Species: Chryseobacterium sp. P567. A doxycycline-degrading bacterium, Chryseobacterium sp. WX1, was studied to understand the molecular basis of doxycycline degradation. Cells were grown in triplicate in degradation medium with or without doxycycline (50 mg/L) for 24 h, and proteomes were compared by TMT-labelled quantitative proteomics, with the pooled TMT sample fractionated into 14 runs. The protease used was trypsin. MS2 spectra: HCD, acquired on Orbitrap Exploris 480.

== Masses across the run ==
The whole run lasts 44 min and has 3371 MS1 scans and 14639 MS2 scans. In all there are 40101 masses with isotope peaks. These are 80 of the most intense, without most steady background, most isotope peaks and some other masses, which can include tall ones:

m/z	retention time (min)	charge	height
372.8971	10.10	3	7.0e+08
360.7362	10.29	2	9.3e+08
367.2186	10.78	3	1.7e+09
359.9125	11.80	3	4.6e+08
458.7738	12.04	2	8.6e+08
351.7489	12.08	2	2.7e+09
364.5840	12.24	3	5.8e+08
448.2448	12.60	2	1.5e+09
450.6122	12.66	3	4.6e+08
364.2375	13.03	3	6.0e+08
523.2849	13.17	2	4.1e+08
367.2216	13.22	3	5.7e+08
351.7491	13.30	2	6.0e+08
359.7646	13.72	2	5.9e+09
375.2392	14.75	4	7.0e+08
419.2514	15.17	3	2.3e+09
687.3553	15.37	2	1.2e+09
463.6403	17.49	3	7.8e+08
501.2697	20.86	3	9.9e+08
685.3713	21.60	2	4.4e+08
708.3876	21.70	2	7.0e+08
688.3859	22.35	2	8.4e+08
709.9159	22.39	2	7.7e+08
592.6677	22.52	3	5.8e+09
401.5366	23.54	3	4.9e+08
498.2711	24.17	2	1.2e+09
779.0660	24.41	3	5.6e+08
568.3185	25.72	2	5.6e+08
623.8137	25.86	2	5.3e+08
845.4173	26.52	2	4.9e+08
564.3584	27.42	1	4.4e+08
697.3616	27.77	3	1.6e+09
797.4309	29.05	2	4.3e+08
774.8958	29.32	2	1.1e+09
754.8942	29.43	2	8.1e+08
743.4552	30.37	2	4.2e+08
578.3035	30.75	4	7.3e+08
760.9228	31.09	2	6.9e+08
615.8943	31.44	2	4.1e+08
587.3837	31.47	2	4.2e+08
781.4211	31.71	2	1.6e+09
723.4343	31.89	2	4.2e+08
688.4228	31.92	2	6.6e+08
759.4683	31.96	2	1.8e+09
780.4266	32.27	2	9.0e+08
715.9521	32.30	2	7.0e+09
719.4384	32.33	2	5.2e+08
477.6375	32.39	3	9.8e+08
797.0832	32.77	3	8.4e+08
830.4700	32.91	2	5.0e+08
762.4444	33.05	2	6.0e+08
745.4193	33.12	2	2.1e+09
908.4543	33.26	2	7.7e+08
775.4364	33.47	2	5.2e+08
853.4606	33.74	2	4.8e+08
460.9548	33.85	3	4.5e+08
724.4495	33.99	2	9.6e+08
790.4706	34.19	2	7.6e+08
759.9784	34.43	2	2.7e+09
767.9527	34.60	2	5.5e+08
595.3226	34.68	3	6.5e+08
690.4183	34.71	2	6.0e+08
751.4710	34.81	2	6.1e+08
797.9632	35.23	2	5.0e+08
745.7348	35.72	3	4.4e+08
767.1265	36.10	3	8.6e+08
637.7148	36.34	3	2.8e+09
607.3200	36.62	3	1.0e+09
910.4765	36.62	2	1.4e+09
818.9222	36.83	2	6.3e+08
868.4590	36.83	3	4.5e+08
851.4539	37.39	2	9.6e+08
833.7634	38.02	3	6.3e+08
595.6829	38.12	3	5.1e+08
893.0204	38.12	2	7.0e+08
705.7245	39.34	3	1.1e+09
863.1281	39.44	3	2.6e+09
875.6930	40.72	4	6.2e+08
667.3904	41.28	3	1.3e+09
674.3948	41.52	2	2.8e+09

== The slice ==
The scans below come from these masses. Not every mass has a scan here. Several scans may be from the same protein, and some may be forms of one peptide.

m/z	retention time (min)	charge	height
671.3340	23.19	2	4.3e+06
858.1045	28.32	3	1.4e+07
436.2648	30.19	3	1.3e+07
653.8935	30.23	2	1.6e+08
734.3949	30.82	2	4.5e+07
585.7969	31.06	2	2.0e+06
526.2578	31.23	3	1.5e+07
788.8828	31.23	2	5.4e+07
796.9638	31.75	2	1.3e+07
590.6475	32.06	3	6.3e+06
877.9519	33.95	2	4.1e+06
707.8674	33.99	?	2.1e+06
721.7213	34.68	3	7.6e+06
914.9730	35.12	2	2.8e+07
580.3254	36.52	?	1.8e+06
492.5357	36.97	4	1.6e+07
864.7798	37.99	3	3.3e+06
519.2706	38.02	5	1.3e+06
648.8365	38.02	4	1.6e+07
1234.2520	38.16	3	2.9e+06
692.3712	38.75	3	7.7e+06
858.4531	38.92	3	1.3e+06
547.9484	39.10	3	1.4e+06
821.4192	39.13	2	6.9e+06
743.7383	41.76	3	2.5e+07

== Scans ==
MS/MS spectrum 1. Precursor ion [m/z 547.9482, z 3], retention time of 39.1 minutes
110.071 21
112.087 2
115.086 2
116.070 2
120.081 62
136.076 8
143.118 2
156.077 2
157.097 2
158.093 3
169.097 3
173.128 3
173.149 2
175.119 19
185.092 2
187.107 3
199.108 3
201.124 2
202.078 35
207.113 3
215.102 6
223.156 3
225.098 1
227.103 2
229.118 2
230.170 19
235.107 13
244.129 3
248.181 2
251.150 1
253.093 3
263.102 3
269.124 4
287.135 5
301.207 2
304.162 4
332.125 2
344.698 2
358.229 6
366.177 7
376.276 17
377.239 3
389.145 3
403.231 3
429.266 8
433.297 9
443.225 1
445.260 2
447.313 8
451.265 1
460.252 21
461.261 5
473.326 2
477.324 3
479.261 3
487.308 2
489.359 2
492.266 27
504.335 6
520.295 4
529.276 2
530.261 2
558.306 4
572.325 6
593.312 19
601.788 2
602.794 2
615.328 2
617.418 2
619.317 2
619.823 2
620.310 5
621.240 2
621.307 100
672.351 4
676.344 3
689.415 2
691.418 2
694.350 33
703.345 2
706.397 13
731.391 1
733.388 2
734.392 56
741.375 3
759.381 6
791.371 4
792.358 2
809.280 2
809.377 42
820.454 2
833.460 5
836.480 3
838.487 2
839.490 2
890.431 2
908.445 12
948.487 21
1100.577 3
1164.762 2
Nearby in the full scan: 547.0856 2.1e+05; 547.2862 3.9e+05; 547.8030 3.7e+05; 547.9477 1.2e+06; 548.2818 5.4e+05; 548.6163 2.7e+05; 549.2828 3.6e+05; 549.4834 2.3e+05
Top hit: [TMT6plex]-FDEIVDFSGVER
How sure: 99%
Assigned peaks: 112.087 -> imm. R-NH3 | 120.081 -> imm. F | 157.097 -> int GV | 158.093 -> y1-NH3 | 175.119 -> y1 | 187.107 -> int VD-CO | 201.124 -> int VE-CO | 207.113 -> int FS-CO | 215.102 -> int VD | 229.118 -> int VE | 230.170 -> cleaved tag | 235.107 -> int FS | 244.129 -> int SGV | 263.102 -> int DF | 287.135 -> y2-NH3 | 304.162 -> y2 | 377.239 -> b1 | 403.231 -> y3 | 443.225 -> y4-NH3 | 460.252 -> y4 | 492.266 -> b2 | 529.276 -> y5-H2O | 530.261 -> y5-NH3 | 593.312 -> a3 | 621.307 -> b3 | 676.344 -> y6-H2O | 694.350 -> y6 | 706.397 -> a4 | 734.392 -> b4 | 791.371 -> y7-H2O | 792.358 -> y7-NH3 | 809.377 -> y7 | 833.460 -> b5 | 890.431 -> y8-H2O | 908.445 -> y8 | 948.487 -> b6

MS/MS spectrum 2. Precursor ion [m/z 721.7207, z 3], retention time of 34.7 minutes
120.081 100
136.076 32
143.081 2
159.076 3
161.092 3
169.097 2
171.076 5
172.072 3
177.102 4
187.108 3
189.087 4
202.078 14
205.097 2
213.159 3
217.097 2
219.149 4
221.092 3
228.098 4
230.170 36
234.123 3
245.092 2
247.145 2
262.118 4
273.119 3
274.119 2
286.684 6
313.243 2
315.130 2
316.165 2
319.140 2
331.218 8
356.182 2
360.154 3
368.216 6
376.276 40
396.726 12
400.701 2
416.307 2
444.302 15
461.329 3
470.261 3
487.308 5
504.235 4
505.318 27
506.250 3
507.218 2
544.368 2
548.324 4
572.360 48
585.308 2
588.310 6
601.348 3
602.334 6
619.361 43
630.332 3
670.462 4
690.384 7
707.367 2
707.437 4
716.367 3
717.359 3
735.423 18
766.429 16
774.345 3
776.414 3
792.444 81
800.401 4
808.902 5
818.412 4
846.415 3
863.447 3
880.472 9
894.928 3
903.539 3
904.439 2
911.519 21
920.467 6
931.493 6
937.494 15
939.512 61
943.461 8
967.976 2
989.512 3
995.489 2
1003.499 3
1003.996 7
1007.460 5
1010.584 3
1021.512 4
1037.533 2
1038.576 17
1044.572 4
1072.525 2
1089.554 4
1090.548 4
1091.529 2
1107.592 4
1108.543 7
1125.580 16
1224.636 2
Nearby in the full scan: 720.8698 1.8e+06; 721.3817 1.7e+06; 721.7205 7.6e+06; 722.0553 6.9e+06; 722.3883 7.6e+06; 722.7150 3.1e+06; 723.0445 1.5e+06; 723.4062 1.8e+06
Top hit: [TMT6plex]-TIQYGFVSTGNFNEK[TMT6plex]
How sure: 99%
Assigned peaks: 120.081 -> imm. F | 136.076 -> imm. Y | 159.076 -> int TG | 161.092 -> int ST-CO | 169.097 -> int VS-H2O | 171.076 -> int ST-H2O | 172.072 -> int GN | 177.102 -> int GF-CO | 187.108 -> int VS | 189.087 -> int ST | 205.097 -> int GF | 219.149 -> int FV-CO | 221.092 -> int YG | 230.170 -> cleaved tag | 234.123 -> int NF-CO | 247.145 -> int FV | 262.118 -> int NF | 273.119 -> int TGN | 319.140 -> int GNF | 331.218 -> b1 | 360.154 -> int STGN | 376.276 -> y1 | 416.307 -> a2 | 444.302 -> b2 | 487.308 -> y2-H2O | 505.318 -> y2 | 544.368 -> a3 | 572.360 -> b3 | 601.348 -> y3-H2O | 602.334 -> y3-NH3 | 619.361 -> y3 | 735.423 -> b4 | 766.429 -> y4 | 792.444 -> b5 | 863.447 -> y5-NH3 | 880.472 -> y5 | 911.519 -> a6 | 920.467 -> y6-NH3 | 937.494 -> y6 | 939.512 -> b6 | 1010.584 -> a7 | 1021.512 -> y7-NH3 | 1038.576 -> b7 | 1107.592 -> b8-H2O | 1108.543 -> y8-NH3 | 1125.580 -> y8 | 1224.636 -> y9

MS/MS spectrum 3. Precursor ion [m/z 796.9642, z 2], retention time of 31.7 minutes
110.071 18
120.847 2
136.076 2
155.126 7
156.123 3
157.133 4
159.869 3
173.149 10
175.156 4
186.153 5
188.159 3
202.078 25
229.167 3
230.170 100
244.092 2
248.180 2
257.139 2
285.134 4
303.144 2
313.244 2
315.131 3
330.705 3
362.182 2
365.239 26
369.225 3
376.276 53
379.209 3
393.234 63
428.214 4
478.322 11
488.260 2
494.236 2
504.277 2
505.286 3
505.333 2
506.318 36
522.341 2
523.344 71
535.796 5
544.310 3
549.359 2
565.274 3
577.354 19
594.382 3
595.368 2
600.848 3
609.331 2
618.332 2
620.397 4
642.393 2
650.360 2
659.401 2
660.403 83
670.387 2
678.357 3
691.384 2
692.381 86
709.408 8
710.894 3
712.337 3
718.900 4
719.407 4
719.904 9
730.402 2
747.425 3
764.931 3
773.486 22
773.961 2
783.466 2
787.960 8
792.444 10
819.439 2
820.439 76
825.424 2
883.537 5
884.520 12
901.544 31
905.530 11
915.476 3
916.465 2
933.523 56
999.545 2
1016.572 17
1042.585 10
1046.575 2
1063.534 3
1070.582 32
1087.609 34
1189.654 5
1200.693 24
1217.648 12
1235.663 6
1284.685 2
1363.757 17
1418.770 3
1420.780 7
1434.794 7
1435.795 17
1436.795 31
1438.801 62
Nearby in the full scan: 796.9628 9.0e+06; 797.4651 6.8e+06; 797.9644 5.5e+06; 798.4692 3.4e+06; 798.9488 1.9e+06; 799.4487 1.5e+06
Top hit: [TMT6plex]-YIADQIHFK[TMT6plex]
How sure: 99%
Assigned peaks: 110.071 -> imm. H | 136.076 -> imm. Y | 230.170 -> cleaved tag | 244.092 -> int DQ | 257.139 -> int HF-CO | 285.134 -> int HF | 315.131 -> int ADQ | 365.239 -> a1 | 376.276 -> y1 | 379.209 -> int QIH | 393.234 -> b1 | 428.214 -> int IADQ | 478.322 -> a2 | 494.236 -> int DQIH | 505.333 -> y2-H2O | 506.318 -> b2 | 523.344 -> y2 | 535.796 -> b7++ | 544.310 -> y7++ | 549.359 -> a3 | 577.354 -> b3 | 600.848 -> y8++ | 609.331 -> b8++ | 642.393 -> y3-H2O | 660.403 -> y3 | 692.381 -> b4 | 773.486 -> y4 | 787.960 -> precursor-H2O++ | 792.444 -> a5 | 820.439 -> b5 | 884.520 -> y5-NH3 | 901.544 -> y5 | 905.530 -> a6 | 933.523 -> b6 | 999.545 -> y6-NH3 | 1016.572 -> y6 | 1042.585 -> a7 | 1070.582 -> b7 | 1087.609 -> y7 | 1189.654 -> a8 | 1200.693 -> y8 | 1217.648 -> b8

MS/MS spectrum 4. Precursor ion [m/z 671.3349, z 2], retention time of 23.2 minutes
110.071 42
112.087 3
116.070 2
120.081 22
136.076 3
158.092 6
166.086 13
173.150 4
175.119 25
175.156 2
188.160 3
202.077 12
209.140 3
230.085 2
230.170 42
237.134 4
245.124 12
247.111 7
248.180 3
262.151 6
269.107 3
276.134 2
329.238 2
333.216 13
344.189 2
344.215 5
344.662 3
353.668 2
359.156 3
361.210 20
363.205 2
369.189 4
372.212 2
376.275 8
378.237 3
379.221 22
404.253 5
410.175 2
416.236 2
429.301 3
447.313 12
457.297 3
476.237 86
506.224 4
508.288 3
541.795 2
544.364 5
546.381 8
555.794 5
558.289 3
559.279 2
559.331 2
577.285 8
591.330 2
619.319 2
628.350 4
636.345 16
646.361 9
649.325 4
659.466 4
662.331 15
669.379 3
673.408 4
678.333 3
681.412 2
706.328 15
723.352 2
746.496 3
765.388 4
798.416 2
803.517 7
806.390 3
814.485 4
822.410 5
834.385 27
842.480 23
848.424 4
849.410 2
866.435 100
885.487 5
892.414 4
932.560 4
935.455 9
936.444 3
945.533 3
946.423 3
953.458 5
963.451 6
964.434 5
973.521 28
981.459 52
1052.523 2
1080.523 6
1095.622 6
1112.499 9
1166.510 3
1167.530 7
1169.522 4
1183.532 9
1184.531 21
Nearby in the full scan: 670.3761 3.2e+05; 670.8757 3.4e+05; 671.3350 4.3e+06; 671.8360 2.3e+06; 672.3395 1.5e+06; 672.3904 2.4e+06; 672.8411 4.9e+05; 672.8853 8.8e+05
Top hit: [TMT6plex]-MN[Deamidated]TEQFVSR
How sure: 99%
Assigned peaks: 112.087 -> imm. R-NH3 | 120.081 -> imm. F | 158.092 -> y1-NH3 | 175.119 -> y1 | 230.170 -> cleaved tag | 245.124 -> y2-NH3 | 262.151 -> y2 | 276.134 -> int QF | 333.216 -> a1 | 344.189 -> y3-NH3 | 359.156 -> int TEQ | 361.210 -> b1 | 476.237 -> b2 | 506.224 -> int TEQF | 508.288 -> y4 | 559.279 -> b3-H2O | 577.285 -> b3 | 619.319 -> y5-NH3 | 636.345 -> y5 | 662.331 -> precursor-H2O++ | 678.333 -> a4 | 706.328 -> b4 | 765.388 -> y6 | 806.390 -> a5 | 834.385 -> b5 | 848.424 -> y7-H2O | 849.410 -> y7-NH3 | 866.435 -> y7 | 953.458 -> a6 | 963.451 -> b6-H2O | 964.434 -> b6-NH3 | 981.459 -> b6 | 1052.523 -> a7 | 1080.523 -> b7

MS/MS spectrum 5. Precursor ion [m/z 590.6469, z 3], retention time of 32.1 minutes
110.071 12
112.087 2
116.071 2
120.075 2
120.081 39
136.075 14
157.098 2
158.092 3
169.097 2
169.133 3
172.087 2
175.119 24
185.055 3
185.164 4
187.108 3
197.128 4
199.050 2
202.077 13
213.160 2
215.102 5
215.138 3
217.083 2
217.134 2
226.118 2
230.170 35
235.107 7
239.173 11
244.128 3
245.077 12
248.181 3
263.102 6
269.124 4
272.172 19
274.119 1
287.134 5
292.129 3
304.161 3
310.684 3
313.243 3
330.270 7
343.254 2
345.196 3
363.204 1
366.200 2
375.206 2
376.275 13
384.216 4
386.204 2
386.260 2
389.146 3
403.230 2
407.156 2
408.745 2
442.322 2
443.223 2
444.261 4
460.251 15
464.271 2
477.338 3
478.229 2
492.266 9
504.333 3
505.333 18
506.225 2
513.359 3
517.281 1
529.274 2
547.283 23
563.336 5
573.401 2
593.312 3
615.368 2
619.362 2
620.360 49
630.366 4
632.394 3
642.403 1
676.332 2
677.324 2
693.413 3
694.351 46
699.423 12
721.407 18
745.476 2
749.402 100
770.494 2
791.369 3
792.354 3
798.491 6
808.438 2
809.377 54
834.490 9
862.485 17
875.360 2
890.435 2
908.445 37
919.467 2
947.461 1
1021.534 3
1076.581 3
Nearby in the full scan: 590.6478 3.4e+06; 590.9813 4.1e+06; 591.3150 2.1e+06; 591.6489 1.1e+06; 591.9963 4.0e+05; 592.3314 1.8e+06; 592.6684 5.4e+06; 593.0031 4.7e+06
Compared with scan 1, this peptide measures about 128.10 Da heavier. Recurring here: that scan's y1, y2, y3, y4, y6, y7 and y8. Moved by the same mass: that scan's b1 to 505.333 (b2 here), b2 to 620.360 (b3 here), b3 to 749.402 (b4 here), b4 to 862.485 (b5 here), b6 to 1076.581 (b7 here).
Top hit: K[TMT6plex]FDEIVDFSGVER
How sure: 98%
Assigned peaks: 112.087 -> imm. R-NH3 | 120.081 -> imm. F | 157.098 -> int GV | 158.092 -> y1-NH3 | 175.119 -> y1 | 185.164 -> int IV-CO | 187.108 -> int VD-CO | 213.160 -> int IV | 215.102 -> int VD | 217.083 -> int DE-CO | 226.118 -> int SGV-H2O | 230.170 -> cleaved tag | 235.107 -> int FS | 244.128 -> int SGV | 245.077 -> int DE | 263.102 -> int FD | 274.119 -> int FSG-H2O | 287.134 -> y2-NH3 | 292.129 -> int FSG | 304.161 -> y2 | 310.684 -> b3++ | 330.270 -> a1 | 366.200 -> b4-H2O++ | 375.206 -> b4++ | 386.204 -> y3-NH3 | 403.230 -> y3 | 407.156 -> int DFSG | 443.223 -> y4-NH3 | 460.251 -> y4 | 477.338 -> a2 | 505.333 -> b2 | 529.274 -> y5-H2O | 547.283 -> y5 | 620.360 -> b3 | 677.324 -> y6-NH3 | 694.351 -> y6 | 721.407 -> a4 | 749.402 -> b4 | 791.369 -> y7-H2O | 792.354 -> y7-NH3 | 809.377 -> y7 | 834.490 -> a5 | 862.485 -> b5 | 890.435 -> y8-H2O | 908.445 -> y8 | 1021.534 -> y9 | 1076.581 -> b7

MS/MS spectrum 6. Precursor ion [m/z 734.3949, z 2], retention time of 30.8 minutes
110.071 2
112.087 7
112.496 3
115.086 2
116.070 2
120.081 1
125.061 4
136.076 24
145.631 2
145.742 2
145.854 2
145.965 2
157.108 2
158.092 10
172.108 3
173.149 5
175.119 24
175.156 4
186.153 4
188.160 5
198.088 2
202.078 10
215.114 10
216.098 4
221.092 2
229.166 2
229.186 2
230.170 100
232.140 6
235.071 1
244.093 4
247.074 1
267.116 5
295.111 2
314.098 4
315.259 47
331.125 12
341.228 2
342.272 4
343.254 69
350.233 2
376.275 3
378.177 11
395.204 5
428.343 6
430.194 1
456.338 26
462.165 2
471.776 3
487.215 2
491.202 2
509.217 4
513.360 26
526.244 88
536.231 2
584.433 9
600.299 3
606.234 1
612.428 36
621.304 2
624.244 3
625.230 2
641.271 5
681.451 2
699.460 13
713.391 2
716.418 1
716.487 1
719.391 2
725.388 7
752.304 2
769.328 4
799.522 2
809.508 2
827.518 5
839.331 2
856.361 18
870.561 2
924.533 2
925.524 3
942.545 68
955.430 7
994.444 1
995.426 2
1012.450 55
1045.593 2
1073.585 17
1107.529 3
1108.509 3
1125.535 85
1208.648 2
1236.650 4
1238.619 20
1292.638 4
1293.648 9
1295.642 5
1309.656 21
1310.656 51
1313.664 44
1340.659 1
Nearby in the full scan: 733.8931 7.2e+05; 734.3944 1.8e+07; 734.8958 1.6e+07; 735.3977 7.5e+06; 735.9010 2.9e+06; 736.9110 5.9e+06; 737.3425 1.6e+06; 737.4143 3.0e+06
Top hit: [TMT6plex]-IIGVSQDMYGR
How sure: 99%
Assigned peaks: 112.087 -> imm. R-NH3 | 136.076 -> imm. Y | 157.108 -> y1-H2O | 158.092 -> y1-NH3 | 175.119 -> y1 | 198.088 -> int SQ-H2O | 215.114 -> y2-NH3 | 216.098 -> int SQ | 221.092 -> int YG | 230.170 -> cleaved tag | 232.140 -> y2 | 244.093 -> int QD | 247.074 -> int DM | 267.116 -> int MY-CO | 295.111 -> int MY | 315.259 -> a1 | 331.125 -> int SQD | 343.254 -> b1 | 378.177 -> y3-NH3 | 395.204 -> y3 | 428.343 -> a2 | 430.194 -> int VSQD | 456.338 -> b2 | 462.165 -> int SQDM | 509.217 -> y4-NH3 | 513.360 -> b3 | 526.244 -> y4 | 584.433 -> a4 | 612.428 -> b4 | 624.244 -> y5-NH3 | 641.271 -> y5 | 681.451 -> b5-H2O | 699.460 -> b5 | 725.388 -> precursor-H2O++ | 752.304 -> y6-NH3 | 769.328 -> y6 | 799.522 -> a6 | 809.508 -> b6-H2O | 827.518 -> b6 | 839.331 -> y7-NH3 | 856.361 -> y7 | 924.533 -> b7-H2O | 925.524 -> b7-NH3 | 942.545 -> b7 | 955.430 -> y8 | 994.444 -> y9-H2O | 995.426 -> y9-NH3 | 1012.450 -> y9 | 1045.593 -> a8 | 1073.585 -> b8 | 1107.529 -> y10-H2O | 1108.509 -> y10-NH3 | 1125.535 -> y10 | 1208.648 -> a9 | 1236.650 -> b9

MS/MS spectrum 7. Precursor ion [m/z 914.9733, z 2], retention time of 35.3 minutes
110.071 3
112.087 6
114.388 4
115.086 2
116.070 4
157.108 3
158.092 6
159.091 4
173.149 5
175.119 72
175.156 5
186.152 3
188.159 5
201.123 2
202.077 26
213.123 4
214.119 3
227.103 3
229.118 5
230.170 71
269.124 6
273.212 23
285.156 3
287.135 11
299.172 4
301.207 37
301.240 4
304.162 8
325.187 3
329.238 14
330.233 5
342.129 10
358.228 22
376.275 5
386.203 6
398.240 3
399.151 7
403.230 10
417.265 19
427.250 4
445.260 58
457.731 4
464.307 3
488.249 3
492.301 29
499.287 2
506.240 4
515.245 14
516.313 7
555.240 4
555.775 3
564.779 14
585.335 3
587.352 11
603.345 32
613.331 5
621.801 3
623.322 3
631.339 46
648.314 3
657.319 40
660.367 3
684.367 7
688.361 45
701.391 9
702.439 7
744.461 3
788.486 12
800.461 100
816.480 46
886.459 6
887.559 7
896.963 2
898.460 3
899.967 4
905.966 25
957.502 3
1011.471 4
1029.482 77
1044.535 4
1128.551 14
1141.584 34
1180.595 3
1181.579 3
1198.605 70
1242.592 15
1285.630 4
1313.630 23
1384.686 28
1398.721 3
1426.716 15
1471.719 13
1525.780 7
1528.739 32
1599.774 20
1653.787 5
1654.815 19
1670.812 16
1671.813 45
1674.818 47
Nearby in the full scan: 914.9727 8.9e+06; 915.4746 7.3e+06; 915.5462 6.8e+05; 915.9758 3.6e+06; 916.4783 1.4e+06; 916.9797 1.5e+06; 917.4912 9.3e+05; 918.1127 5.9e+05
Top hit: [TMT6plex]-AGSWGPEDVNALVER
How sure: 99%
Assigned peaks: 112.087 -> imm. R-NH3 | 157.108 -> y1-H2O | 158.092 -> y1-NH3 | 159.091 -> imm. W | 175.119 -> y1 | 201.123 -> int VE-CO | 214.119 -> int VN | 227.103 -> int PE | 229.118 -> int VE | 230.170 -> cleaved tag | 273.212 -> a1 | 285.156 -> int VNA | 287.135 -> y2-NH3 | 299.172 -> int NAL | 301.207 -> b1 | 304.162 -> y2 | 330.233 -> a2 | 342.129 -> int PED | 358.228 -> b2 | 386.203 -> y3-NH3 | 398.240 -> int VNAL | 399.151 -> int GPED | 403.230 -> y3 | 417.265 -> a3 | 427.250 -> b3-H2O | 445.260 -> b3 | 499.287 -> y4-NH3 | 516.313 -> y4 | 555.240 -> int PEDVN | 587.352 -> y5 | 603.345 -> a4 | 613.331 -> b4-H2O | 631.339 -> b4 | 660.367 -> a5 | 684.367 -> y6-NH3 | 688.361 -> b5 | 701.391 -> y6 | 800.461 -> y7 | 898.460 -> y8-NH3 | 905.966 -> precursor-H2O++ | 1011.471 -> b8-H2O | 1029.482 -> b8 | 1044.535 -> y9 | 1128.551 -> b9 | 1141.584 -> y10 | 1180.595 -> y11-H2O | 1181.579 -> y11-NH3 | 1198.605 -> y11 | 1242.592 -> b10 | 1285.630 -> a11 | 1313.630 -> b11 | 1384.686 -> y12 | 1398.721 -> a12 | 1426.716 -> b12 | 1471.719 -> y13 | 1525.780 -> b13 | 1528.739 -> y14 | 1654.815 -> b14

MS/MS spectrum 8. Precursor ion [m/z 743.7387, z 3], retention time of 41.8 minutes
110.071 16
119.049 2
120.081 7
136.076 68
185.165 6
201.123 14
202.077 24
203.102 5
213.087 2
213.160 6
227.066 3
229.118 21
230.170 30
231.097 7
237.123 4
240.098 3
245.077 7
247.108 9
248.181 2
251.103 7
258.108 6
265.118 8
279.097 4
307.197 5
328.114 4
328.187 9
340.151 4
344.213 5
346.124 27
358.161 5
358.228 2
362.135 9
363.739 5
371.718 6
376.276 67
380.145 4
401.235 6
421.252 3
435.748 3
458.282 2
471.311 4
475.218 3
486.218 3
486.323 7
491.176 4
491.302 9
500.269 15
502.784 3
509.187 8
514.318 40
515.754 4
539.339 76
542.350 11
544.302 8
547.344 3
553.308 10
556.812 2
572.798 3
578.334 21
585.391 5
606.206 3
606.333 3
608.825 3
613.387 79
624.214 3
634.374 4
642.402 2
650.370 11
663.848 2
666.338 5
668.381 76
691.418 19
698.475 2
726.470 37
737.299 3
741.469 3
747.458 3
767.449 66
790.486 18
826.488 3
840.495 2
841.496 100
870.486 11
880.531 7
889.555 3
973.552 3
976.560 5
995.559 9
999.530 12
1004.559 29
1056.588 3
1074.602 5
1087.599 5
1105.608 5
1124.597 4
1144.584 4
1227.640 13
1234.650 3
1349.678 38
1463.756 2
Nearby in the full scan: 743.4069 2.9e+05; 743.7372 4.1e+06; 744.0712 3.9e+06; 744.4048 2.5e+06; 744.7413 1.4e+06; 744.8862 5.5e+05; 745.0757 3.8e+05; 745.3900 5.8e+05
Top hit: [TMT6plex]-NGIVLDYTEDIVEYK[TMT6plex]
How sure: 99%
Assigned peaks: 136.076 -> imm. Y | 185.165 -> int IV-CO | 201.123 -> int LD-CO | 203.102 -> int TE-CO | 213.087 -> int TE-H2O | 213.160 -> int IV | 227.066 -> int ED-H2O | 229.118 -> int LD | 230.170 -> cleaved tag | 231.097 -> int TE | 237.123 -> int YT-CO | 245.077 -> int ED | 247.108 -> int YT-H2O | 251.103 -> int DY-CO | 265.118 -> int YT | 279.097 -> int DY | 328.114 -> int TED-H2O | 328.187 -> int VLD | 340.151 -> int EDI-H2O | 344.213 -> b1 | 346.124 -> int TED | 358.161 -> int EDI | 362.135 -> int DYT-H2O | 376.276 -> y1 | 380.145 -> int DYT | 401.235 -> b2 | 486.323 -> a3 | 509.187 -> int DYTE | 514.318 -> b3 | 539.339 -> y2 | 585.391 -> a4 | 613.387 -> b4 | 650.370 -> y3-H2O | 668.381 -> y3 | 698.475 -> a5 | 726.470 -> b5 | 767.449 -> y4 | 841.496 -> b6 | 880.531 -> y5 | 976.560 -> a7 | 995.559 -> y6 | 1004.559 -> b7 | 1087.599 -> b8-H2O | 1105.608 -> b8 | 1124.597 -> y7 | 1234.650 -> b9 | 1349.678 -> b10
Likely co-fragmented peptide: [TMT6plex]-QIAAEQELDLVVISDK[TMT6plex], 3+, precursor 743.76. Ions: 471.311 -> b2 | 491.302 -> y2 | 542.350 -> b3 | 578.334 -> y3 | 691.418 -> y4 | 790.486 -> y5 | 870.486 -> b6 | 889.555 -> y6 | 999.530 -> b7 | 1227.640 -> b9

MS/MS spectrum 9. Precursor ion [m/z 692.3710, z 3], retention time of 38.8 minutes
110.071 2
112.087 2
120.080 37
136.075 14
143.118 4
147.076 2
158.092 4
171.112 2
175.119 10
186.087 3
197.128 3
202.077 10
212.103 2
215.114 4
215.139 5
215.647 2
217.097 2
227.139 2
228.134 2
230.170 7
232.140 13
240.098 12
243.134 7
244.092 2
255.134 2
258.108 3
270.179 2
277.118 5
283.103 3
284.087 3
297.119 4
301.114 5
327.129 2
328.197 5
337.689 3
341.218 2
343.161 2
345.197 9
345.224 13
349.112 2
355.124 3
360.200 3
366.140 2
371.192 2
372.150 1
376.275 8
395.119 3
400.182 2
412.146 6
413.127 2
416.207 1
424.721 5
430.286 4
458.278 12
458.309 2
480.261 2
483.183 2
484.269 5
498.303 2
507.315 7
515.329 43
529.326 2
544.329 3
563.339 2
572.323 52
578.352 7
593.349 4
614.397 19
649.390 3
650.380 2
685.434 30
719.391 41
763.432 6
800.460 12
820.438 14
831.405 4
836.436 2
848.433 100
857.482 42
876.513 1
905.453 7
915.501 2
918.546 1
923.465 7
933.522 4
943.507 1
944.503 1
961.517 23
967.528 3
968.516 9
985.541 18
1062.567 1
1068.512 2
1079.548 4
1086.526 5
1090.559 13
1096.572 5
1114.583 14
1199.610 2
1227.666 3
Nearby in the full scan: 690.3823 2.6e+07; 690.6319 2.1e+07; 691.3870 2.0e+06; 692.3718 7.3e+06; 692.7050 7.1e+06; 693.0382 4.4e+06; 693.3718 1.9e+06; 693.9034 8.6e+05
Top hit: [TMT6plex]-DINFEIEQGDAVGIIGR
How sure: 99%
Assigned peaks: 112.087 -> imm. R-NH3 | 120.080 -> imm. F | 143.118 -> int AV-CO | 158.092 -> y1-NH3 | 171.112 -> int AV | 175.119 -> y1 | 186.087 -> int QG | 215.114 -> y2-NH3 | 215.139 -> int EI-CO | 228.134 -> int IN | 230.170 -> cleaved tag | 232.140 -> y2 | 240.098 -> int EQ-H2O | 243.134 -> int EI | 244.092 -> int GDA | 258.108 -> int EQ | 270.179 -> int VGI | 277.118 -> int FE | 301.114 -> int QGD | 328.197 -> y3-NH3 | 341.218 -> int AVGI | 343.161 -> int GDAV | 345.197 -> b1 | 345.224 -> y3 | 371.192 -> int IEQ | 372.150 -> int QGDA | 430.286 -> a2 | 458.278 -> b2 | 458.309 -> y4 | 484.269 -> y10-H2O++ | 498.303 -> y5-NH3 | 515.329 -> y5 | 544.329 -> a3 | 572.323 -> b3 | 614.397 -> y6 | 685.434 -> y7 | 719.391 -> b4 | 800.460 -> y8 | 820.438 -> a5 | 831.405 -> b5-NH3 | 848.433 -> b5 | 857.482 -> y9 | 933.522 -> a6 | 943.507 -> b6-H2O | 944.503 -> b6-H2O M+1 | 961.517 -> b6 | 967.528 -> y10-H2O | 968.516 -> y10-NH3 | 985.541 -> y10 | 1062.567 -> a7 | 1090.559 -> b7 | 1096.572 -> y11-H2O | 1114.583 -> y11 | 1227.666 -> y12

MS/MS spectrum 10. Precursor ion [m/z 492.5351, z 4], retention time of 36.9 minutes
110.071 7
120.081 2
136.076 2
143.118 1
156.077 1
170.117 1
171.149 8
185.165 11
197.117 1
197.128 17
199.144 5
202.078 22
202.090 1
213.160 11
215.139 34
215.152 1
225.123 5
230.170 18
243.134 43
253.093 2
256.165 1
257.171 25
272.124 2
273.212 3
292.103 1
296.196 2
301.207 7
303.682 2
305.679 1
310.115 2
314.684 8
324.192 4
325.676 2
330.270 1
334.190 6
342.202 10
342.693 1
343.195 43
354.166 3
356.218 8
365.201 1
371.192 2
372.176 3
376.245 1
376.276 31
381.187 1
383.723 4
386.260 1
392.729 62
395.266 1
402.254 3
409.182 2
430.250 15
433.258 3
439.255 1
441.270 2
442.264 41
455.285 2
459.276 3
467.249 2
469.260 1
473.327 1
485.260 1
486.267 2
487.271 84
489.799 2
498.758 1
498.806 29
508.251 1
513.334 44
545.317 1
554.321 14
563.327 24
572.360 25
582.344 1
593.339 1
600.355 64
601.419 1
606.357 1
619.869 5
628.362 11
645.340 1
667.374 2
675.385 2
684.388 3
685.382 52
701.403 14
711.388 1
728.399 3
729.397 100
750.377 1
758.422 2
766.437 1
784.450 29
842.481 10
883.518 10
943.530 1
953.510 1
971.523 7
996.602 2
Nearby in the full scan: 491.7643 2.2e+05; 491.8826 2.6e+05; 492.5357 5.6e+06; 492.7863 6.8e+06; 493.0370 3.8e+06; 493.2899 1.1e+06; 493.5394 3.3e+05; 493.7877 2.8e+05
Top hit: [TMT6plex]-AEGLEIEIVVGDHK[TMT6plex]
How sure: 99%
Assigned peaks: 110.071 -> imm. H | 171.149 -> int VV-CO | 185.165 -> int IV-CO | 199.144 -> int VV | 213.160 -> int IV | 215.139 -> int LE-CO | 225.123 -> int LE-H2O | 230.170 -> cleaved tag | 243.134 -> int LE | 253.093 -> int DH | 256.165 -> int VVG | 257.171 -> y2++ | 272.124 -> int VGD | 273.212 -> a1 | 301.207 -> b1 | 305.679 -> y3-H2O++ | 310.115 -> int GDH | 314.684 -> y3++ | 324.192 -> int EIV-H2O | 334.190 -> y4-H2O++ | 342.202 -> int EIV | 343.195 -> y4++ | 354.166 -> int EIE-H2O | 356.218 -> int LEI | 371.192 -> int VVGD | 372.176 -> int EIE | 376.276 -> y1 | 383.723 -> y5-H2O++ | 392.729 -> y5++ | 402.254 -> a2 | 409.182 -> int VGDH | 430.250 -> b2 | 433.258 -> y6-H2O++ | 441.270 -> int EIVV | 442.264 -> y6++ | 455.285 -> int IEIV | 459.276 -> a3 | 469.260 -> b3-H2O | 485.260 -> int LEIE | 487.271 -> b3 | 489.799 -> y7-H2O++ | 498.806 -> y7++ | 513.334 -> y2 | 554.321 -> y8-H2O++ | 563.327 -> y8++ | 572.360 -> a4 | 582.344 -> b4-H2O | 600.355 -> b4 | 619.869 -> y9++ | 628.362 -> y3 | 667.374 -> y4-H2O | 675.385 -> y10-H2O++ | 684.388 -> y10++ | 685.382 -> y4 | 701.403 -> a5 | 711.388 -> b5-H2O | 729.397 -> b5 | 766.437 -> y5-H2O | 784.450 -> y5 | 842.481 -> b6 | 883.518 -> y6 | 943.530 -> a7 | 953.510 -> b7-H2O | 971.523 -> b7 | 996.602 -> y7

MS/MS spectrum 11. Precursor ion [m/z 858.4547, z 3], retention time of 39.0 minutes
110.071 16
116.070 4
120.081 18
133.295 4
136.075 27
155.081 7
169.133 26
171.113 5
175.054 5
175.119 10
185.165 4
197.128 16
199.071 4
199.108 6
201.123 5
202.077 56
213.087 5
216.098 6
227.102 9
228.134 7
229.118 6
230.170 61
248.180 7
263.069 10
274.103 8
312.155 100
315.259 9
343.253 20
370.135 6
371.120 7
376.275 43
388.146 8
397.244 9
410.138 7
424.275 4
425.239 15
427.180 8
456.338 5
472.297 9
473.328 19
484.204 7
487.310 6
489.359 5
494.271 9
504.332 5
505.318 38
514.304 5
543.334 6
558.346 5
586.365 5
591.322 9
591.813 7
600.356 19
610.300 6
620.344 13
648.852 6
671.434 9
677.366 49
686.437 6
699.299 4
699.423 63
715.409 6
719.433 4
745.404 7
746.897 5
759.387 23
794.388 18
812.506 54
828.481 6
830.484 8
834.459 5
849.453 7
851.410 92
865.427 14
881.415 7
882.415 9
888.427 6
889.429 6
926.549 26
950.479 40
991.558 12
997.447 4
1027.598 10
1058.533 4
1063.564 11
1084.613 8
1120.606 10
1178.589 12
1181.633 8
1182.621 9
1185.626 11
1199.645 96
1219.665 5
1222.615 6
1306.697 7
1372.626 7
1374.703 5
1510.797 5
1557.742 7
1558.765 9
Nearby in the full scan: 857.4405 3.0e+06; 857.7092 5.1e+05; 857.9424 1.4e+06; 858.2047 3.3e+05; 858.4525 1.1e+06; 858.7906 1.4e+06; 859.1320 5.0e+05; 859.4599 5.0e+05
Top hit: [TMT6plex]-IEAGVINTGDPVDVVGMGDEK[TMT6plex]
How sure: 75%
Assigned peaks: 228.134 -> int AGV | 230.170 -> cleaved tag | 274.103 -> int TGD | 312.155 -> int DPV | 315.259 -> a1 | 343.253 -> b1 | 376.275 -> y1 | 388.146 -> int NTGD | 427.180 -> int DPVD | 472.297 -> b2 | 487.310 -> y2-H2O | 505.318 -> y2 | 543.334 -> b3 | 600.356 -> b4 | 620.344 -> y3 | 677.366 -> y4 | 699.423 -> b5 | 812.506 -> b6 | 865.427 -> y6 | 926.549 -> b7 | 1027.598 -> b8 | 1063.564 -> y8 | 1084.613 -> b9 | 1178.589 -> y9 | 1181.633 -> b10-H2O | 1182.621 -> b10-NH3 | 1199.645 -> b10 | 1374.703 -> y11 | 1510.797 -> b13

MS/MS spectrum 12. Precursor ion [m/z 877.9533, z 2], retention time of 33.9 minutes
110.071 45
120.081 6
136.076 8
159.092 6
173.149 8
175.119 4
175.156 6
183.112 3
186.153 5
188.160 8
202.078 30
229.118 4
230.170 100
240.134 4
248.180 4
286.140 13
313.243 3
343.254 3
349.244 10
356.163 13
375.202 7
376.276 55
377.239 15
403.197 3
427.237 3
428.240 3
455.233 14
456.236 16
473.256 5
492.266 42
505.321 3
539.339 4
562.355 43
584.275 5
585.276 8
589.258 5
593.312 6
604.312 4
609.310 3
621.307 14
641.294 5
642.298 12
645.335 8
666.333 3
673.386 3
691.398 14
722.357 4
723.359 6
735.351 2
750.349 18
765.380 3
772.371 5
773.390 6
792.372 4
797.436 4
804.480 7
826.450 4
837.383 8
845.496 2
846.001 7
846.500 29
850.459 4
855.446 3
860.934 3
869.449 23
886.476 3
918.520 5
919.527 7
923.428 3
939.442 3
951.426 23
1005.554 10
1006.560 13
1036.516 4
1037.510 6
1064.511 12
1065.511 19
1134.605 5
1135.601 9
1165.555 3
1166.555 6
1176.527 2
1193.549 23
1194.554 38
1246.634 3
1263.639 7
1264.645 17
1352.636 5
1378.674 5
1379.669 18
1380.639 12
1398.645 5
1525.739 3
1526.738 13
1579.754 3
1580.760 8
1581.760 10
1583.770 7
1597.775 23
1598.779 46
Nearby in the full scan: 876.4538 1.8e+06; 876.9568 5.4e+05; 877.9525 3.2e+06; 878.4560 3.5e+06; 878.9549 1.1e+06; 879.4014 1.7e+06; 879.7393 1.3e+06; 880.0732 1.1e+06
Top hit: [TMT6plex]-FDEESNLEWK[TMT6plex]
How sure: 99%
Assigned peaks: 120.081 -> imm. F | 159.092 -> imm. W | 230.170 -> cleaved tag | 349.244 -> a1 | 376.276 -> y1 | 377.239 -> b1 | 492.266 -> b2 | 562.355 -> y2 | 593.312 -> a3 | 621.307 -> b3 | 673.386 -> y3-H2O | 691.398 -> y3 | 722.357 -> a4 | 750.349 -> b4 | 804.480 -> y4 | 837.383 -> b5 | 869.449 -> precursor-NH3++ | 918.520 -> y5 | 923.428 -> a6 | 951.426 -> b6 | 1005.554 -> y6 | 1036.516 -> a7 | 1037.510 -> a7 M+1 | 1064.511 -> b7 | 1134.605 -> y7 | 1165.555 -> a8 | 1176.527 -> b8-NH3 | 1193.549 -> b8 | 1263.639 -> y8 | 1378.674 -> y9

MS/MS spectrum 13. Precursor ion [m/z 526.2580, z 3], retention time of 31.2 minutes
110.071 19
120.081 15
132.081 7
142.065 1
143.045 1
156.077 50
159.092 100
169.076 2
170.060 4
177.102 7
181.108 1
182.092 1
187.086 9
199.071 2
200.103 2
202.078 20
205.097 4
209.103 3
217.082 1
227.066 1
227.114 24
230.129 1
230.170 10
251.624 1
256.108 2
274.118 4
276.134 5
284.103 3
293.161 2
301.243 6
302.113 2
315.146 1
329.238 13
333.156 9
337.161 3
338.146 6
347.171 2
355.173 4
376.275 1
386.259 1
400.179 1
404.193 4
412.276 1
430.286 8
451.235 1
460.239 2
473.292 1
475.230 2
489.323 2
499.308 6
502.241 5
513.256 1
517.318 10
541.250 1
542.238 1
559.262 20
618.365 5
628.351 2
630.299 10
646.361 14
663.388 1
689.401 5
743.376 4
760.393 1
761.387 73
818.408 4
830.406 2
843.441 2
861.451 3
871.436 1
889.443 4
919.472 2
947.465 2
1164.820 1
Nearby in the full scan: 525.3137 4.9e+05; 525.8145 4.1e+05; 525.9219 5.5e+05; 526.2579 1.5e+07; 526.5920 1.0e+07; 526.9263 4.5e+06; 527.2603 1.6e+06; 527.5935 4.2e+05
Top hit: [TMT6plex]-VTSEDWAGFQAH
How sure: 99%
Assigned peaks: 110.071 -> imm. H | 120.081 -> imm. F | 156.077 -> y1 | 159.092 -> imm. W | 177.102 -> int GF-CO | 199.071 -> int SE-H2O | 200.103 -> int QA | 205.097 -> int GF | 209.103 -> y2-H2O | 217.082 -> int SE | 227.114 -> y2 | 230.170 -> cleaved tag | 251.624 -> y4++ | 274.118 -> int DW-CO | 276.134 -> int FQ | 301.243 -> a1 | 302.113 -> int DW | 315.146 -> int WAG | 329.238 -> b1 | 333.156 -> int GFQ | 337.161 -> y3-H2O | 338.146 -> y3-NH3 | 347.171 -> int FQA | 355.173 -> y3 | 400.179 -> y7-NH3++ | 404.193 -> int AGFQ | 412.276 -> b2-H2O | 430.286 -> b2 | 489.323 -> a3 | 499.308 -> b3-H2O | 502.241 -> y4 | 517.318 -> b3 | 542.238 -> y5-NH3 | 559.262 -> y5 | 618.365 -> a4 | 628.351 -> b4-H2O | 630.299 -> y6 | 646.361 -> b4 | 743.376 -> b5-H2O | 761.387 -> b5 | 919.472 -> a6 | 947.465 -> b6

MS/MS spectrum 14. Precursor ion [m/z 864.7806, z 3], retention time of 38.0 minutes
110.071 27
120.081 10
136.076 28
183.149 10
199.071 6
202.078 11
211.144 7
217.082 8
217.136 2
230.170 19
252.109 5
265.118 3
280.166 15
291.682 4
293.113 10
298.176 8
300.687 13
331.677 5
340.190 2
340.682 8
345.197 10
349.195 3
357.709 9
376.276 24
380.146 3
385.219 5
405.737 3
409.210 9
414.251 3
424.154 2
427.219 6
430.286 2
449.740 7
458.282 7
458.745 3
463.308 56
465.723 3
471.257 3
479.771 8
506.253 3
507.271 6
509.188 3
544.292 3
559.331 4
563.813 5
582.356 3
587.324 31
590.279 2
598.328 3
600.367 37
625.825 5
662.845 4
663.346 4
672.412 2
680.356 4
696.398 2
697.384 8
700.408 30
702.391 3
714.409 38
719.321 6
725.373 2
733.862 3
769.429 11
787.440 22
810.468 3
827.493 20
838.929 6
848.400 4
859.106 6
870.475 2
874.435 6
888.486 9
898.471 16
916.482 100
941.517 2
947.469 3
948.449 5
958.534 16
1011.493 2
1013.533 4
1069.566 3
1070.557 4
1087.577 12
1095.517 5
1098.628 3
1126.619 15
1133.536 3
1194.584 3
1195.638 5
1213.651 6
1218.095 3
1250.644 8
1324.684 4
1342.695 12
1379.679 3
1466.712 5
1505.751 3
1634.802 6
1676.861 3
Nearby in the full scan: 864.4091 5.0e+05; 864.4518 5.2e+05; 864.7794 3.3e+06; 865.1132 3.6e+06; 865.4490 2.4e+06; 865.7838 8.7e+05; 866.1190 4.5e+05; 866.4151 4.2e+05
Top hit: [TMT6plex]-DLEISEPLSEYEMLNHSK[TMT6plex]
How sure: 99%
Assigned peaks: 110.071 -> imm. H | 136.076 -> imm. Y | 183.149 -> int PL-CO | 199.071 -> int SE-H2O | 211.144 -> int PL | 217.082 -> int SE | 230.170 -> cleaved tag | 252.109 -> int NH | 265.118 -> int EY-CO | 280.166 -> int PLS-H2O | 291.682 -> y3-H2O++ | 293.113 -> int EY | 298.176 -> int PLS | 300.687 -> y3++ | 345.197 -> b1 | 349.195 -> y4-NH3++ | 357.709 -> y4++ | 376.276 -> y1 | 380.146 -> int SEY | 405.737 -> y5-NH3++ | 414.251 -> y5++ | 424.154 -> int YEM | 427.219 -> int ISEP | 430.286 -> a2 | 458.282 -> b2 | 463.308 -> y2 | 471.257 -> y6-NH3++ | 479.771 -> y6++ | 509.188 -> int SEYE | 544.292 -> y7++ | 559.331 -> a3 | 582.356 -> y3-H2O | 587.324 -> b3 | 590.279 -> int PLSEY | 600.367 -> y3 | 625.825 -> y8++ | 672.412 -> a4 | 696.398 -> y4-H2O | 697.384 -> y4-NH3 | 700.408 -> b4 | 714.409 -> y4 | 719.321 -> int PLSEYE | 733.862 -> y10++ | 769.429 -> b5-H2O | 787.440 -> b5 | 810.468 -> y5-NH3 | 827.493 -> y5 | 838.929 -> y12++ | 859.106 -> precursor-NH3+++ | 888.486 -> a6 | 898.471 -> b6-H2O | 916.482 -> b6 | 958.534 -> y6 | 1013.533 -> b7 | 1069.566 -> y7-H2O | 1070.557 -> y7-NH3 | 1087.577 -> y7 | 1098.628 -> a8 | 1126.619 -> b8 | 1195.638 -> b9-H2O | 1213.651 -> b9 | 1250.644 -> y8 | 1324.684 -> b10-H2O | 1342.695 -> b10 | 1379.679 -> y9 | 1466.712 -> y10 | 1505.751 -> b11 | 1634.802 -> b12 | 1676.861 -> y12

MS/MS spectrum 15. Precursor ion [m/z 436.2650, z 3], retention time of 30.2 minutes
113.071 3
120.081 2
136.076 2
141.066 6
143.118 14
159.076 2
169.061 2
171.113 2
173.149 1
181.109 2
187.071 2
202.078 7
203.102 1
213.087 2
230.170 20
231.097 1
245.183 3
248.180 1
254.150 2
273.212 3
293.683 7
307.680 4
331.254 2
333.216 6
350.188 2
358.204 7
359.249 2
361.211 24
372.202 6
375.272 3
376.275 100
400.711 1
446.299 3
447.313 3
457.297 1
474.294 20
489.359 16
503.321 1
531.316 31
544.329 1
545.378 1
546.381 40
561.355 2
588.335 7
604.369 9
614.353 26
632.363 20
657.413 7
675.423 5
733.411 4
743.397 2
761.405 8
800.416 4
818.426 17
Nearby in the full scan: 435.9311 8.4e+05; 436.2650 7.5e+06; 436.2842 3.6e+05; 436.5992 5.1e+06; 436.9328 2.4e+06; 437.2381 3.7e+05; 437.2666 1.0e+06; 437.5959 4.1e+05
Top hit: [TMT6plex]-MLGTEGLK[TMT6plex]
How sure: 99%
Assigned peaks: 141.066 -> int GT-H2O | 143.118 -> int LG-CO | 159.076 -> int GT | 169.061 -> int EG-H2O | 171.113 -> int LG | 187.071 -> int EG | 203.102 -> int TE-CO | 213.087 -> int TE-H2O | 230.170 -> cleaved tag | 231.097 -> int TE | 245.183 -> y2++ | 333.216 -> a1 | 359.249 -> y1-NH3 | 361.211 -> b1 | 376.275 -> y1 | 446.299 -> a2 | 474.294 -> b2 | 489.359 -> y2 | 503.321 -> a3 | 531.316 -> b3 | 546.381 -> y3 | 604.369 -> a4 | 614.353 -> b4-H2O | 632.363 -> b4 | 657.413 -> y4-H2O | 675.423 -> y4 | 733.411 -> a5 | 743.397 -> b5-H2O | 761.405 -> b5 | 800.416 -> b6-H2O | 818.426 -> b6

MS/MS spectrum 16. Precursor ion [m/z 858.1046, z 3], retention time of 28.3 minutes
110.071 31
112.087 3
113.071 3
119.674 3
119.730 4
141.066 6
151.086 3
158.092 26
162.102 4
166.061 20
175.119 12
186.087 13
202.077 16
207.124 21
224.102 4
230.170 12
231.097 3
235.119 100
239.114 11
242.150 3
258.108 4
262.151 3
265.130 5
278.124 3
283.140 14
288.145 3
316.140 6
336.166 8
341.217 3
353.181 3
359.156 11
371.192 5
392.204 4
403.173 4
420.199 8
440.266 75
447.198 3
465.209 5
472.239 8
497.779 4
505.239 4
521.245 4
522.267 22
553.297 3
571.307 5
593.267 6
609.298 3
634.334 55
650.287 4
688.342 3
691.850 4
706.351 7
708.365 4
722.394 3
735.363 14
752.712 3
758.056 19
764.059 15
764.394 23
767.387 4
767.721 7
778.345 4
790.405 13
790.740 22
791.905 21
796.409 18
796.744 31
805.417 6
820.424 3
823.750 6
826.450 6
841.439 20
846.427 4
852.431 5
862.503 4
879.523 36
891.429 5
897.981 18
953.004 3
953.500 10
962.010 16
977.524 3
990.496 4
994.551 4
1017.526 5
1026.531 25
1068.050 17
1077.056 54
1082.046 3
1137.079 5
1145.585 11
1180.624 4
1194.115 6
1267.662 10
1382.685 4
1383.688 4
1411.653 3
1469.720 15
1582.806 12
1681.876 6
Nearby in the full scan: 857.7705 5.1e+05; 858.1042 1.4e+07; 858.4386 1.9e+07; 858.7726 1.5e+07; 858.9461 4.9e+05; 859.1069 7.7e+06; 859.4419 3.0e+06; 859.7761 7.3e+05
Top hit: NAPHTEQLVISDSWDK[TMT6plex]PYSR
How sure: 99%
Assigned peaks: 110.071 -> imm. H | 112.087 -> imm. R-NH3 | 158.092 -> a2 | 175.119 -> y1 | 186.087 -> b2 | 207.124 -> int PH-CO | 230.170 -> cleaved tag | 231.097 -> int TE | 235.119 -> int PH | 239.114 -> int HT | 242.150 -> int QL | 258.108 -> int EQ | 262.151 -> y2 | 265.130 -> b3-H2O | 283.140 -> b3 | 336.166 -> int PHT | 341.217 -> int QLV | 353.181 -> int EQL-H2O | 359.156 -> int TEQ | 371.192 -> int EQL | 392.204 -> a4 | 403.173 -> b4-NH3 | 420.199 -> b4 | 440.266 -> y5++ | 465.209 -> int PHTE | 472.239 -> int TEQL | 497.779 -> y6++ | 505.239 -> y4-NH3 | 521.245 -> b5 | 522.267 -> y4 | 593.267 -> int PHTEQ | 634.334 -> y8++ | 650.287 -> b6 | 691.850 -> y9++ | 706.351 -> int PHTEQL | 735.363 -> y10++ | 764.059 -> y17+++ | 764.394 -> y17+++ M+1 | 778.345 -> b7 | 791.905 -> y11++ | 796.409 -> y18+++ | 796.744 -> y18+++ M+1 | 841.439 -> y12++ | 852.431 -> precursor-NH3+++ | 862.503 -> y5-NH3 | 879.523 -> y5 | 891.429 -> b8 | 897.981 -> y13++ | 953.004 -> y14-H2O++ | 953.500 -> y14-NH3++ | 962.010 -> y14++ | 977.524 -> y6-NH3 | 990.496 -> b9 | 994.551 -> y6 | 1026.531 -> y15++ | 1068.050 -> y16-H2O++ | 1077.056 -> y16++ | 1137.079 -> y17-NH3++ | 1145.585 -> y17++ | 1180.624 -> y7 | 1194.115 -> y18++ | 1267.662 -> y8 | 1382.685 -> y9 | 1383.688 -> y9 M+1 | 1469.720 -> y10 | 1582.806 -> y11 | 1681.876 -> y12

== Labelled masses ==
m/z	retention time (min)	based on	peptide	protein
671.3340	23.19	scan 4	[TMT6plex]-MN[Deamidated]TEQFVSR	gcvP
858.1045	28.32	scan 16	NAPHTEQLVISDSWDK[TMT6plex]PYSR	gcvP
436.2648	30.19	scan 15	[TMT6plex]-MLGTEGLK[TMT6plex]	gcvP
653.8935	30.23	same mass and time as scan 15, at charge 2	[TMT6plex]-MLGTEGLK[TMT6plex]	gcvP
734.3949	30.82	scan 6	[TMT6plex]-IIGVSQDMYGR	gcvP
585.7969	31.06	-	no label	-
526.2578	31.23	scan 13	[TMT6plex]-VTSEDWAGFQAH	zwf
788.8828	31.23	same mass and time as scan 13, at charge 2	[TMT6plex]-VTSEDWAGFQAH	zwf
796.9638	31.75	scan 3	[TMT6plex]-YIADQIHFK[TMT6plex]	gcvP
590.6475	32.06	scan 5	K[TMT6plex]FDEIVDFSGVER	ATP-binding cassette domain-containing protein (A0A411DR81)
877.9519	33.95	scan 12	[TMT6plex]-FDEESNLEWK[TMT6plex]	ppk1
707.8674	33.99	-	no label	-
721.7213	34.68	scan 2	[TMT6plex]-TIQYGFVSTGNFNEK[TMT6plex]	ppk1
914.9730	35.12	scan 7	[TMT6plex]-AGSWGPEDVNALVER	zwf
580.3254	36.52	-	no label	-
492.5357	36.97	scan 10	[TMT6plex]-AEGLEIEIVVGDHK[TMT6plex]	gcvP
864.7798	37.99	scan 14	[TMT6plex]-DLEISEPLSEYEMLNHSK[TMT6plex]	gcvP
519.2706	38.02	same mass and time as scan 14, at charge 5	[TMT6plex]-DLEISEPLSEYEMLNHSK[TMT6plex]	gcvP
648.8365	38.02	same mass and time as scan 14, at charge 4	[TMT6plex]-DLEISEPLSEYEMLNHSK[TMT6plex]	gcvP
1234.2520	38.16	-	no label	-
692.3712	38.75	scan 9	[TMT6plex]-DINFEIEQGDAVGIIGR	ATP-binding cassette domain-containing protein (A0A411DR81)
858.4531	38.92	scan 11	[TMT6plex]-IEAGVINTGDPVDVVGMGDEK[TMT6plex] (uncertain)	-
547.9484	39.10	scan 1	[TMT6plex]-FDEIVDFSGVER	ATP-binding cassette domain-containing protein (A0A411DR81)
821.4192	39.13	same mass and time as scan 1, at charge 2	[TMT6plex]-FDEIVDFSGVER	ATP-binding cassette domain-containing protein (A0A411DR81)
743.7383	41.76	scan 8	[TMT6plex]-NGIVLDYTEDIVEYK[TMT6plex]	gcvP

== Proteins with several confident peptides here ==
- Scans 1, 5 and 9: 3 peptides of ATP-binding cassette domain-containing protein (EU348_17280, A0A411DR81, Chryseobacterium indologenes). These scans cover residues 64-80 and 146-158 of its 420 residues.
- Scans 2 and 12: 2 peptides of Polyphosphate kinase (ppk1, A0AAD1DWA5, Chryseobacterium indologenes). These scans cover residues 405-414 and 448-462 of its 690 residues.
- Scans 3, 4, 6, 8, 10, 14, 15 and 16: 8 peptides of glycine dehydrogenase (aminomethyl-transferring) (gcvP, A0A411DL98, Chryseobacterium indologenes). These scans cover residues 1-9, 47-64, 187-200, 219-233, 297-307, 355-363, 765-772 and 891-910 of its 952 residues.
- Scans 7 and 13: 2 peptides of Glucose-6-phosphate 1-dehydrogenase (zwf, A0A411DHJ7, Chryseobacterium indologenes). These scans cover residues 74-85 and 473-487 of its 493 residues.